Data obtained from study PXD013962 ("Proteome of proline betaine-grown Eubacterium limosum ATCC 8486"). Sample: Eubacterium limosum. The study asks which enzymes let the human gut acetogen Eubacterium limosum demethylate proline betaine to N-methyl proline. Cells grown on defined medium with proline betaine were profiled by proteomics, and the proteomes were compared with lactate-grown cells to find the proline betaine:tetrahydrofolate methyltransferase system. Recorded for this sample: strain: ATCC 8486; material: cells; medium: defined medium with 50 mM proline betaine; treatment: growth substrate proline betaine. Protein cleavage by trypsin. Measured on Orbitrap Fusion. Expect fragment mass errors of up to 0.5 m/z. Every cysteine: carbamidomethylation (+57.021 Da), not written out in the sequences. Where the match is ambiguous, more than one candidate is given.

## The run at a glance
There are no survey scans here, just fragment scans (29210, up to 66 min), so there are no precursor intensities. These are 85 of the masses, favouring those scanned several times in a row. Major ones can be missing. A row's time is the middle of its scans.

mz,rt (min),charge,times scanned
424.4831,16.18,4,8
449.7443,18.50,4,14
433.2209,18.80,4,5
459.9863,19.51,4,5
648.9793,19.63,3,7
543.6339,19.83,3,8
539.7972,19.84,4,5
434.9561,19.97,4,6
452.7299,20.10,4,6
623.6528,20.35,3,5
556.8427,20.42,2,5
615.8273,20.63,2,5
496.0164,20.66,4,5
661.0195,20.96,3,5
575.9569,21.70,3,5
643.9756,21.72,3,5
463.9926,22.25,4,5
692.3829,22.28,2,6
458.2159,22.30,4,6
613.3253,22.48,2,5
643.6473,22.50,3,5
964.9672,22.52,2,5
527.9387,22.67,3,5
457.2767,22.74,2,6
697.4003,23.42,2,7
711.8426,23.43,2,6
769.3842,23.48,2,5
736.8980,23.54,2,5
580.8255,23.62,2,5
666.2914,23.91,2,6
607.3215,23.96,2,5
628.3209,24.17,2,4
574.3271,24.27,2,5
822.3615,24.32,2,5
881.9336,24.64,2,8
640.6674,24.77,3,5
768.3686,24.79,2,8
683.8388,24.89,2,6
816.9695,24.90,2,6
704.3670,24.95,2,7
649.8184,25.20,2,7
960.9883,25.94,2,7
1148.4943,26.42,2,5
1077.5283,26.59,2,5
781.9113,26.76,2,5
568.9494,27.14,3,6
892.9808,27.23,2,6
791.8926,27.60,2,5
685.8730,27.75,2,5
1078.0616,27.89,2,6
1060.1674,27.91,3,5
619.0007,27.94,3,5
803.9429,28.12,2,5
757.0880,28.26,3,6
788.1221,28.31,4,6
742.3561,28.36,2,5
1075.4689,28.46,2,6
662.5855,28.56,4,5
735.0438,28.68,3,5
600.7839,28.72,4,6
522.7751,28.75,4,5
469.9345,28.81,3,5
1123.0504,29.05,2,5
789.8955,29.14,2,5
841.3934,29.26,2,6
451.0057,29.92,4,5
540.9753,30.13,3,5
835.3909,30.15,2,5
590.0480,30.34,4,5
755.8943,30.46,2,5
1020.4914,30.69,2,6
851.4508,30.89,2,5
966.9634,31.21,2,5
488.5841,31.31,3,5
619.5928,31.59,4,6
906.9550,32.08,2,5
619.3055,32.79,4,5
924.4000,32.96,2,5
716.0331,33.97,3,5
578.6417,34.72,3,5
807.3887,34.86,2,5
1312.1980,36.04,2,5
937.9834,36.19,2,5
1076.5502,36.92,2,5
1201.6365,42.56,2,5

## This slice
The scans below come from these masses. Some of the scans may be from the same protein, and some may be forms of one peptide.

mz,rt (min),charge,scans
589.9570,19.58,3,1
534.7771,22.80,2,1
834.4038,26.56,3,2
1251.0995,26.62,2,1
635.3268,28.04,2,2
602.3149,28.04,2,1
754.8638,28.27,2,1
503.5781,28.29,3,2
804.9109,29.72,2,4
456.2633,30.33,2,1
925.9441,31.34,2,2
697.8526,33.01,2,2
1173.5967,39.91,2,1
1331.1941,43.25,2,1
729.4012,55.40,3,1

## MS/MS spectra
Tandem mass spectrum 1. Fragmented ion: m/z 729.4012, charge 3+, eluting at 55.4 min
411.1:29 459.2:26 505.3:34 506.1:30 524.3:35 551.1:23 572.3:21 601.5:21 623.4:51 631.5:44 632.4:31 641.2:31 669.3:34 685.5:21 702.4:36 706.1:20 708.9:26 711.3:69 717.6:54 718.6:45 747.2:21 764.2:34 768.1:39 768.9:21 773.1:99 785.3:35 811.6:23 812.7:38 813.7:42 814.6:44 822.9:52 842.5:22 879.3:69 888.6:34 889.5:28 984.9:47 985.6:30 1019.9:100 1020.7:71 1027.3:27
Peak annotations: 459.2 y4 | 631.5 y6 +AT | 702.4 y7 +A | 888.6 y8 +W | 572.3 y11(2+) +AAL | 773.1 y16(2+) | 822.9 y17(2+) +V | 879.3 y18(2+) +L | 641.2 b6 | 811.6 b8 +GI | 985.6 b10 +SS | 813.7 b17(2+) | 984.9 b20(2+) +TQL | 685.5 y7-NH3 | 411.1 b4-H2O | 768.9 b16-H2O(2+)
Top hit: EEGLLVGISSGAALWAATQLAK with an M+1 precursor
Est. probability: 0.90
Source protein: Cysteine synthase (B2M23_08270, A0AAC9QTX2)

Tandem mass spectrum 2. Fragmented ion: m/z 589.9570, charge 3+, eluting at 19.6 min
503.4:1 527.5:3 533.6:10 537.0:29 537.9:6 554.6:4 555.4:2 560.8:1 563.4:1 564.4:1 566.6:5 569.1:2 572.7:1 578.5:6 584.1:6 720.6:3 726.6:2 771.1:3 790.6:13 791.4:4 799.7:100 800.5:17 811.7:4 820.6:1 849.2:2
Peak annotations: 720.6 y11(2+) | 771.1 y12(2+) +T | 799.7 y13(2+) +G | 533.6 y13(3+) | 811.7 b14(2+) | 790.6 y13-H2O(2+) | 584.1 parent-H2O(3+)
Top hit: AVGTCQFKDEEIKDK
Est. probability: 0.99
Source protein: Exopolyphosphatase (B2M23_20365, A0AAC9QYN0)

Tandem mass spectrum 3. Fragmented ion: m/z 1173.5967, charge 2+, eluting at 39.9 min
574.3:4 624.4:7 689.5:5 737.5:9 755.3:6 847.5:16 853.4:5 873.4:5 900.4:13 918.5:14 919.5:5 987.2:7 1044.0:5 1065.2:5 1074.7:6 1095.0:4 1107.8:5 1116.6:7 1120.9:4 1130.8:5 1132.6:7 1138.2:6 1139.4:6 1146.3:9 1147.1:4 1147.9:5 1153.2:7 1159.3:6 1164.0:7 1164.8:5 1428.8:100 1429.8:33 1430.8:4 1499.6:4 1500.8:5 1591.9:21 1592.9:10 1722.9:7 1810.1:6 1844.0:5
Peak annotations: 689.5 y6 | 847.5 y8 +SA | 1074.7 y10 +NI | 1428.8 y13 +PEQ | 1591.9 y14 +Y | 1722.9 y15 +M | 987.2 y17(2+) +YS | 624.4 b5 | 755.3 b6 +M | 918.5 b7 +Y | 1844.0 b15 | 737.5 b6-H2O | 900.4 b7-H2O | 1116.6 a9 | 919.5 b7 isotope | 1429.8 y13 isotope | 1592.9 y14 isotope
Top hit: FLIYSMYPEQNISAWIVSGK
Est. probability: 0.99
Source protein: Exopolyphosphatase (B2M23_20365, A0AAC9QYN0)

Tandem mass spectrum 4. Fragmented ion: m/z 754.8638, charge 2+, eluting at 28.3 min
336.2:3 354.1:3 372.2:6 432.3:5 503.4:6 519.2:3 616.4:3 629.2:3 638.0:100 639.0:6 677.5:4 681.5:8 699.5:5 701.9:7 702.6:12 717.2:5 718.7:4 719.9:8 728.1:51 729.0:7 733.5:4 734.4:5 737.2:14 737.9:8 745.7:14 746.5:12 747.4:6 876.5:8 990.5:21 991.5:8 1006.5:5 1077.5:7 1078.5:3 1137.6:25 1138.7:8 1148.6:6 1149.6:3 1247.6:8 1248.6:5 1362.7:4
Peak annotations: 432.3 y4 | 503.4 y5 +A | 876.5 y8 +EML | 990.5 y9 +N | 1137.6 y10 +F | 638.0 y11(2+) +H | 681.5 y12(2+) +S | 372.2 b3 +FSH | 519.2 b4 +F | 1006.5 b8 | 1077.5 b9 +A | 1148.6 b10 +A | 1247.6 b11 +V | 1362.7 b12 +D | 354.1 b3-H2O | 734.4 a6 | 745.7 parent-H2O(2+) | 991.5 y9 isotope | 1078.5 b9 isotope | 1138.7 y10 isotope | 1149.6 b10 isotope | 1248.6 b11 isotope
Top hit: FSHFNEMLAAVDK
Est. probability: 0.99
Source protein: Exopolyphosphatase (B2M23_20365, A0AAC9QYN0)

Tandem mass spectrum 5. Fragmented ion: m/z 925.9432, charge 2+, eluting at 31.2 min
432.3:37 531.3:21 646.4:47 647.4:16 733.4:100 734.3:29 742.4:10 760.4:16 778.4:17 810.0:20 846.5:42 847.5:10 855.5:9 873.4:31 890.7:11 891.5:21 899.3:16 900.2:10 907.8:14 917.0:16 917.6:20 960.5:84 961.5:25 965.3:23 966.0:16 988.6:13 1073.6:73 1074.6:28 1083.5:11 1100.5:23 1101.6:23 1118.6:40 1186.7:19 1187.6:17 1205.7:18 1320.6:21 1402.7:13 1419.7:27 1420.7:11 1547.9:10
Peak annotations: 432.3 y3 +QER | 531.3 y4 +V | 646.4 y5 +D | 733.4 y6 +S | 846.5 y7 +L | 960.5 y8 +N | 1073.6 y9 +L | 1186.7 y10 +I | 810.0 y14(2+) | 778.4 b7 | 891.5 b8 +L | 1118.6 b10 +NL | 1205.7 b11 +S | 1320.6 b12 +D | 1419.7 b13 +V | 1547.9 b14 +Q | 760.4 b7-H2O | 873.4 b8-H2O | 988.6 b9-NH3 | 1100.5 b10-H2O | 1101.6 b10-NH3 | 1402.7 b13-NH3 | 917.0 parent-H2O(2+) | 734.3 y6 isotope | 847.5 y7 isotope | 961.5 y8 isotope | 1074.6 y9 isotope | 1420.7 b13 isotope
Top hit: TMSTDEILNLSDVQER
Est. probability: 0.99
Source protein: Exopolyphosphatase (B2M23_20365, A0AAC9QYN0)

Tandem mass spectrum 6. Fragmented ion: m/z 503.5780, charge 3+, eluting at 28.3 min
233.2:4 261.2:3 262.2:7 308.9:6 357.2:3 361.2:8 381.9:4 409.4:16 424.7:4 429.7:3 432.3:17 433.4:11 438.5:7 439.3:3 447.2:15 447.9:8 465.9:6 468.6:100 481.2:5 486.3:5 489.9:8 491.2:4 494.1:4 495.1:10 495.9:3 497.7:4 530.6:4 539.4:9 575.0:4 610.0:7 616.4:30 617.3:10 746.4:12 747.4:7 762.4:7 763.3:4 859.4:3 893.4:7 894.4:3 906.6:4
Peak annotations: 262.2 y2 +DK | 361.2 y3 +V | 432.3 y4 +A | 616.4 y6 +LA | 308.9 y6(2+) | 762.4 b6 | 381.9 b6(2+) | 893.4 b7 +M | 447.2 b7(2+) | 539.4 b9(2+) +LA | 575.0 b10(2+) +A | 486.3 y5-NH3 | 859.4 y8-NH3 | 617.3 y6 isotope | 763.3 b6 isotope | 894.4 b7 isotope
Top hit: FSHFNEMLAAVDK
Est. probability: 0.99
Source protein: Exopolyphosphatase (B2M23_20365, A0AAC9QYN0)

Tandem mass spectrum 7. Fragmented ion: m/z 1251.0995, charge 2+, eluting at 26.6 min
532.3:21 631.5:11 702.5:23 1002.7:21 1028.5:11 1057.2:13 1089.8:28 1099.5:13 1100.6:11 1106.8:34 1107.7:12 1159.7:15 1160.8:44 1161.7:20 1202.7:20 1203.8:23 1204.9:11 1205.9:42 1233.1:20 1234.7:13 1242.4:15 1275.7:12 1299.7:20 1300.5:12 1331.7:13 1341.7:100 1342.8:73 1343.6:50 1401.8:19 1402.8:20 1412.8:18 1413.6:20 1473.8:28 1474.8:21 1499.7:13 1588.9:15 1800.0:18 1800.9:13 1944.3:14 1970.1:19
Peak annotations: 532.3 y5 | 631.5 y6 +V | 702.5 y7 +A | 1002.7 y11 | 1089.8 y12 +S | 1202.7 y13 +L | 1331.7 y14 +E | 1402.8 y15 +A | 1473.8 y16 +A | 1588.9 y17 +D | 1057.2 y22(2+) | 1106.8 y23(2+) +V | 1028.5 b10 | 1099.5 b11 +A | 1299.7 b13 +AE | 1412.8 b14 +L | 1499.7 b15 +S | 1800.0 b19 | 1970.1 b21 +AV | 1242.4 parent-H2O(2+) | 1474.8 y16 isotope | 1800.9 b19 isotope
Top hit: SSDVAVCGHDAAELSGSGVAVGLQSK
Est. probability: 0.90
Source protein: Propanediol dehydratase (pduD, A0A0U3G516)

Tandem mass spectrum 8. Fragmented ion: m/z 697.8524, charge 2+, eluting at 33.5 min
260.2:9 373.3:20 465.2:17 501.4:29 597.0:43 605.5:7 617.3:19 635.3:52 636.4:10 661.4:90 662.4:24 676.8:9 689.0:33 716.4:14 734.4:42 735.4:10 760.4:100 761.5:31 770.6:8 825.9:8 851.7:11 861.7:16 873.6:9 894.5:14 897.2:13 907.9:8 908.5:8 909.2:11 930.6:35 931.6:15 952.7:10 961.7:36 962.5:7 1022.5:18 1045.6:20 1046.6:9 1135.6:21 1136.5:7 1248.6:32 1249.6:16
Peak annotations: 260.2 y2 +LK | 373.3 y3 +L | 501.4 y5 +GA | 661.4 y6 +C | 760.4 y7 +V | 873.6 y8 +L | 930.6 y9 +G | 1045.6 y10 +D | 597.0 y11(2+) +F | 465.2 b4 | 635.3 b6 +GL | 734.4 b7 +V | 894.5 b8 +C | 1022.5 b10 +GA | 1135.6 b11 +L | 1248.6 b12 +L | 617.3 b6-H2O | 716.4 b7-H2O | 689.0 parent-H2O(2+) | 636.4 b6 isotope | 662.4 y6 isotope | 735.4 b7 isotope | 761.5 y7 isotope | 931.6 y9 isotope | 1046.6 y10 isotope | 1136.5 b11 isotope | 1249.6 b12 isotope
Top hit: SDFDGLVCGALLK
Est. probability: 0.99
Source protein: Exopolyphosphatase (B2M23_20365, A0AAC9QYN0)

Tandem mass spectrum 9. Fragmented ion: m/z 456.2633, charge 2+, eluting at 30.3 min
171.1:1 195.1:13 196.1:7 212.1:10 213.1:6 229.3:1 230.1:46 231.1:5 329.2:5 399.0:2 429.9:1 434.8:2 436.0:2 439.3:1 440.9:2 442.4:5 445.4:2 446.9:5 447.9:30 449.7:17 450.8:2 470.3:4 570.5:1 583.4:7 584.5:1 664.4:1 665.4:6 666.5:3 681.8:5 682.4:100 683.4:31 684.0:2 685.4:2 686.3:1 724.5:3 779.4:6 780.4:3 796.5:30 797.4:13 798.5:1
Peak annotations: 230.1 y2 +NP | 329.2 y3 +V | 470.3 b4 | 583.4 b5 +L | 682.4 b6 +V | 796.5 b7 +N | 212.1 y2-H2O | 665.4 b6-NH3 | 779.4 b7-NH3 | 584.5 b5 isotope | 666.5 b6-NH3 isotope | 683.4 b6 isotope | 797.4 b7 isotope
Top hit: LLNELVNP
Est. probability: 0.99
Source protein: Exopolyphosphatase (B2M23_20365, A0AAC9QYN0)

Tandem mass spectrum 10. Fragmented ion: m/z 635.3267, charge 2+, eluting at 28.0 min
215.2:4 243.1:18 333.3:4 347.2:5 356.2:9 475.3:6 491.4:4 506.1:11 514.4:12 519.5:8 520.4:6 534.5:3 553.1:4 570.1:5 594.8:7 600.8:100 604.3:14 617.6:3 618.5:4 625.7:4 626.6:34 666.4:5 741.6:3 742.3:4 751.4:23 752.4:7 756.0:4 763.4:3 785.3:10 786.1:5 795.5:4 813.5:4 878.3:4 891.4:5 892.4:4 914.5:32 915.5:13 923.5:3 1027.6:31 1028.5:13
Peak annotations: 347.2 y3 +TAR | 475.3 y4 +Q | 604.3 y5 +E | 751.4 y6 +F | 914.5 y7 +Y | 1027.6 y8 +I | 514.4 y8(2+) | 243.1 b2 +IE | 356.2 b3 +I | 519.5 b4 +Y | 666.4 b5 +F | 795.5 b6 +E | 923.5 b7 +Q | 215.2 a2 | 491.4 a4 | 626.6 parent-H2O(2+) | 752.4 y6 isotope | 915.5 y7 isotope | 1028.5 y8 isotope
Top hit: IEIYFEQTAR
Est. probability: 0.99
Source protein: Exopolyphosphatase (B2M23_20365, A0AAC9QYN0)

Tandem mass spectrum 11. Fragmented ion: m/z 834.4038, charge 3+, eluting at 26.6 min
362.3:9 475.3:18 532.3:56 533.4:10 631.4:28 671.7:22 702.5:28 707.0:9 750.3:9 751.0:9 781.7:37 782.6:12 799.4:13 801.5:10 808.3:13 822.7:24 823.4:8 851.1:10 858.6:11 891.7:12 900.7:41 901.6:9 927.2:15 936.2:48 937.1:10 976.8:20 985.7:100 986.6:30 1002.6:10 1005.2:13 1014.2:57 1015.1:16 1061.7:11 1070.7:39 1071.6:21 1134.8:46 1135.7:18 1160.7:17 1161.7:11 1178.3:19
Same neutral mass as scan 7, at another charge and at about the same time. The peaks in common include that scan's y5, y6, y7 and y11.
Peak annotations: 362.3 y3 +QSK | 475.3 y4 +L | 532.3 y5 +G | 631.4 y6 +V | 702.5 y7 +A | 801.5 y8 +V | 858.6 y9 +G | 1002.6 y11 +GS | 707.0 b14(2+) | 750.3 b15(2+) +S | 822.7 b17(2+) +GS | 851.1 b18(2+) +G | 900.7 b19(2+) +V | 936.2 b20(2+) +A | 985.7 b21(2+) +V | 1014.2 b22(2+) +G | 1070.7 b23(2+) +L | 1134.8 b24(2+) +Q | 1178.3 b25(2+) +S | 927.2 b20-H2O(2+) | 976.8 b21-H2O(2+) | 1005.2 b22-H2O(2+) | 1061.7 b23-H2O(2+) | 533.4 y5 isotope
Top hit: SSDVAVCGHDAAELSGSGVAVGLQSK
Est. probability: 0.90
Source protein: Propanediol dehydratase (pduD, A0A0U3G516)

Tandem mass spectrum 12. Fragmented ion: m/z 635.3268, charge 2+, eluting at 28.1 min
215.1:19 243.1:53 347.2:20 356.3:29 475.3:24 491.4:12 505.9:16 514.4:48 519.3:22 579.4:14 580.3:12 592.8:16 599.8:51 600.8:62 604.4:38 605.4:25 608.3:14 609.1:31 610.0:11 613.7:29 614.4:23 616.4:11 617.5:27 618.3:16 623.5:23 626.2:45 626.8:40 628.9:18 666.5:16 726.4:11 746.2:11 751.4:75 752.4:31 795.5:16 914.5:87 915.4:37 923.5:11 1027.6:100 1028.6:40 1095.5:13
Same precursor as scan 10 and at about the same time. Shared peaks include scan 10's b7, y3, y4, y5, y6, y7, y8 and y8(2+).
Peak annotations: 347.2 y3 +TAR | 475.3 y4 +Q | 604.4 y5 +E | 751.4 y6 +F | 914.5 y7 +Y | 1027.6 y8 +I | 514.4 y8(2+) | 243.1 b2 +IE | 356.3 b3 +I | 519.3 b4 +Y | 666.5 b5 +F | 795.5 b6 +E | 923.5 b7 +Q | 1095.5 b9 +TA | 215.1 a2 | 491.4 a4 | 626.2 parent-H2O(2+) | 752.4 y6 isotope | 915.4 y7 isotope | 1028.6 y8 isotope
Top hit: IEIYFEQTAR
Est. probability: 0.99
Source protein: Exopolyphosphatase (B2M23_20365, A0AAC9QYN0)

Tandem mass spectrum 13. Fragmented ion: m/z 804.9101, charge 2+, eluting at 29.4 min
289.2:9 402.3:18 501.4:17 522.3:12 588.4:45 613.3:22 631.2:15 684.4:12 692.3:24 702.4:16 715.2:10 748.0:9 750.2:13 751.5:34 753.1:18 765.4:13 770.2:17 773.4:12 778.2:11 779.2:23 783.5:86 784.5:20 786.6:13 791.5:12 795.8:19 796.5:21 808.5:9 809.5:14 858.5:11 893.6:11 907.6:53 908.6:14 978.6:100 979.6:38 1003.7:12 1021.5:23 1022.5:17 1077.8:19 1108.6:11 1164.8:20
Peak annotations: 289.2 y2 +NR | 402.3 y3 +L | 501.4 y4 +V | 588.4 y5 +S | 751.5 y6 +Y | 808.5 y7 +G | 907.6 y8 +V | 978.6 y9 +A | 1077.8 y10 +V | 1164.8 y11 +S | 748.0 y14(2+) +LGC | 631.2 b7 | 702.4 b8 +A | 858.5 b10 +VG | 1021.5 b11 +Y | 1108.6 b12 +S | 791.5 y7-NH3 | 613.3 b7-H2O | 684.4 b8-H2O | 783.5 b9-H2O | 773.4 a9 | 795.8 parent-H2O(2+) | 784.5 b9-H2O isotope | 908.6 y8 isotope | 979.6 y9 isotope | 1022.5 b11 isotope
Top hit: GGLGCSVAVGYSVLNR
Est. probability: 0.99
Source protein: Exopolyphosphatase (B2M23_20365, A0AAC9QYN0)

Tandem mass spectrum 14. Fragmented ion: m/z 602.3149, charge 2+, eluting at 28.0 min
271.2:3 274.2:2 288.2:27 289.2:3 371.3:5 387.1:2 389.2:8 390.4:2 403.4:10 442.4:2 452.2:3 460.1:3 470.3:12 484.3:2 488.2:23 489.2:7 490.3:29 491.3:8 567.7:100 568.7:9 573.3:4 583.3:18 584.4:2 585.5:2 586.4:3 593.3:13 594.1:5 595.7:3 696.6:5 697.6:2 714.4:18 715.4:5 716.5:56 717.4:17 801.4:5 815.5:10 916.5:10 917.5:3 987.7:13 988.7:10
Peak annotations: 288.2 y2 +LR | 403.4 y3 +D | 490.3 y4 +S | 716.5 y6 +II | 815.5 y7 +V | 987.7 y9 +GD | 274.2 b3 +TDG | 389.2 b4 +D | 488.2 b5 +V | 714.4 b7 +II | 801.4 b8 +S | 916.5 b9 +D | 271.2 y2-NH3 | 586.4 y5-NH3 | 371.3 b4-H2O | 470.3 b5-H2O | 583.3 b6-H2O | 573.3 a6 | 593.3 parent-H2O(2+) | 390.4 b4 isotope | 489.2 b5 isotope | 491.3 y4 isotope | 584.4 b6-H2O isotope | 715.4 b7 isotope | 717.4 y6 isotope | 917.5 b9 isotope | 988.7 y9 isotope
Top hit: TDGDVIISDLR
Est. probability: 0.99
Source protein: Exopolyphosphatase (B2M23_20365, A0AAC9QYN0)

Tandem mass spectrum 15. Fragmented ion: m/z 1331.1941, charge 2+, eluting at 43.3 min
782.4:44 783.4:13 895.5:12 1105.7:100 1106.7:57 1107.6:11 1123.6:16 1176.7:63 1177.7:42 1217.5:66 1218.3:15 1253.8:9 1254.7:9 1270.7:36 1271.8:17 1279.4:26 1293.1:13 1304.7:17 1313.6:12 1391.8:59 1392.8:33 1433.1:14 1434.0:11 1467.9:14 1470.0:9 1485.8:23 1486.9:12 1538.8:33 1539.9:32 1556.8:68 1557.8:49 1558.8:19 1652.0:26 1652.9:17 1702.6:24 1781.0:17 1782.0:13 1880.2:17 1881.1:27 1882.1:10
Peak annotations: 782.4 y6 | 895.5 y7 +I | 1105.7 y9 +PL | 1176.7 y10 +A | 1304.7 y11 +Q | 1391.8 y12 +S | 1538.8 y13 +F | 1652.0 y14 +L | 1781.0 y15 +E | 1217.5 y21(2+) | 1123.6 b10 | 1270.7 b11 +F | 1485.8 b13 +SQ | 1556.8 b14 +A | 1880.2 b17 +PLI | 1467.9 b13-H2O | 783.4 y6 isotope | 1106.7 y9 isotope | 1177.7 y10 isotope | 1271.8 b11 isotope | 1392.8 y12 isotope | 1486.9 b13 isotope | 1539.9 y13 isotope | 1557.8 b14 isotope | 1652.9 y14 isotope | 1782.0 y15 isotope
Top hit: DLPQLSNLELFSQAPLIDLDTYR
Est. probability: 0.90
Source protein: Propanediol dehydratase (pduD, A0A0U3G516)

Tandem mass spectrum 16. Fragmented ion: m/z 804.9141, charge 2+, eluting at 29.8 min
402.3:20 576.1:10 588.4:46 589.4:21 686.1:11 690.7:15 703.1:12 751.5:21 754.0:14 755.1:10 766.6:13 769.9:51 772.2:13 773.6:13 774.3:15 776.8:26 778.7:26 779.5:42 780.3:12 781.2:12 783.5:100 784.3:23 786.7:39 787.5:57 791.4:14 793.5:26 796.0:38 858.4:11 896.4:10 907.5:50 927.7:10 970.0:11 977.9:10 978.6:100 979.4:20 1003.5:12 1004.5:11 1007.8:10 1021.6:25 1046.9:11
The same precursor as scan 13 and at about the same time. Shared peaks include that scan's b10, b11, y3, y5, y6, y8 and y9.
Peak annotations: 402.3 y3 +LNR | 588.4 y5 +SV | 751.5 y6 +Y | 907.5 y8 +VG | 978.6 y9 +A | 858.4 b10 | 1021.6 b11 +Y | 791.4 y7-NH3 | 783.5 b9-H2O | 1003.5 b11-H2O | 796.0 parent-H2O(2+) | 589.4 y5 isotope | 784.3 b9-H2O isotope
Top hit: GGLGCSVAVGYSVLNR
Est. probability: 0.90
Source protein: Exopolyphosphatase (B2M23_20365, A0AAC9QYN0)

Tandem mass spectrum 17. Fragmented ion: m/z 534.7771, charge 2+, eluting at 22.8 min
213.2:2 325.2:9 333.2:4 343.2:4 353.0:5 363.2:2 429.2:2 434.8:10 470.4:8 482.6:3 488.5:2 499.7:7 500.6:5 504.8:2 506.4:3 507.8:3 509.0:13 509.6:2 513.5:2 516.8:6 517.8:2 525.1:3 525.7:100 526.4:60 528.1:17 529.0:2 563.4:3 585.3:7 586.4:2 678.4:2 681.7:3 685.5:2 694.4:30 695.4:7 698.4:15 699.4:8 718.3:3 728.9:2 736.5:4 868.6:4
Peak annotations: 333.2 y2 +WK | 585.3 y4 +DH | 698.4 y5 +I | 868.6 y7 +GI | 434.8 y7(2+) | 736.5 b7 | 718.3 b7-H2O | 343.2 a4 | 525.7 parent-H2O(2+) | 586.4 y4 isotope | 699.4 y5 isotope
Top hit: EAGIIDHWK
Est. probability: 0.99
Source protein: Exopolyphosphatase (B2M23_20365, A0AAC9QYN0)

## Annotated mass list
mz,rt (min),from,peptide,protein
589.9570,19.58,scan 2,AVGTCQFKDEEIKDK,Exopolyphosphatase (A0AAC9QYN0)
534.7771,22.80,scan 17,EAGIIDHWK,Exopolyphosphatase (A0AAC9QYN0)
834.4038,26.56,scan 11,SSDVAVCGHDAAELSGSGVAVGLQSK,pduD
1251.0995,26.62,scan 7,SSDVAVCGHDAAELSGSGVAVGLQSK,pduD
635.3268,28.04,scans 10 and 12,IEIYFEQTAR,Exopolyphosphatase (A0AAC9QYN0)
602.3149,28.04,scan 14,TDGDVIISDLR,Exopolyphosphatase (A0AAC9QYN0)
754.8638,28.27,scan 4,FSHFNEMLAAVDK,Exopolyphosphatase (A0AAC9QYN0)
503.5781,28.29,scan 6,FSHFNEMLAAVDK,Exopolyphosphatase (A0AAC9QYN0)
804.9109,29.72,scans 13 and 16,GGLGCSVAVGYSVLNR,Exopolyphosphatase (A0AAC9QYN0)
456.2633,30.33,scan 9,LLNELVNP,Exopolyphosphatase (A0AAC9QYN0)
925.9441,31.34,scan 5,TMSTDEILNLSDVQER,Exopolyphosphatase (A0AAC9QYN0)
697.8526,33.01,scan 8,SDFDGLVCGALLK,Exopolyphosphatase (A0AAC9QYN0)
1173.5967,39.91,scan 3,FLIYSMYPEQNISAWIVSGK,Exopolyphosphatase (A0AAC9QYN0)
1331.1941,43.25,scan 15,DLPQLSNLELFSQAPLIDLDTYR,pduD
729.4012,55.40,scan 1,EEGLLVGISSGAALWAATQLAK with an M+1 precursor,Cysteine synthase (A0AAC9QTX2)

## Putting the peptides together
- Scans 2, 3, 4, 5, 6, 8, 9, 10, 12, 13, 14, 16 and 17: 10 peptides of Exopolyphosphatase (B2M23_20365, A0AAC9QYN0). These scans cover residues 7-28, 101-113, 166-191, 202-212, 223-258, 278-292 and 296-303 of its 303 residues.
- Scans 7, 11 and 15: 2 peptides of Propanediol dehydratase (pduD, A0A0U3G516). These scans cover residues 108-133 and 142-164 of its 223 residues.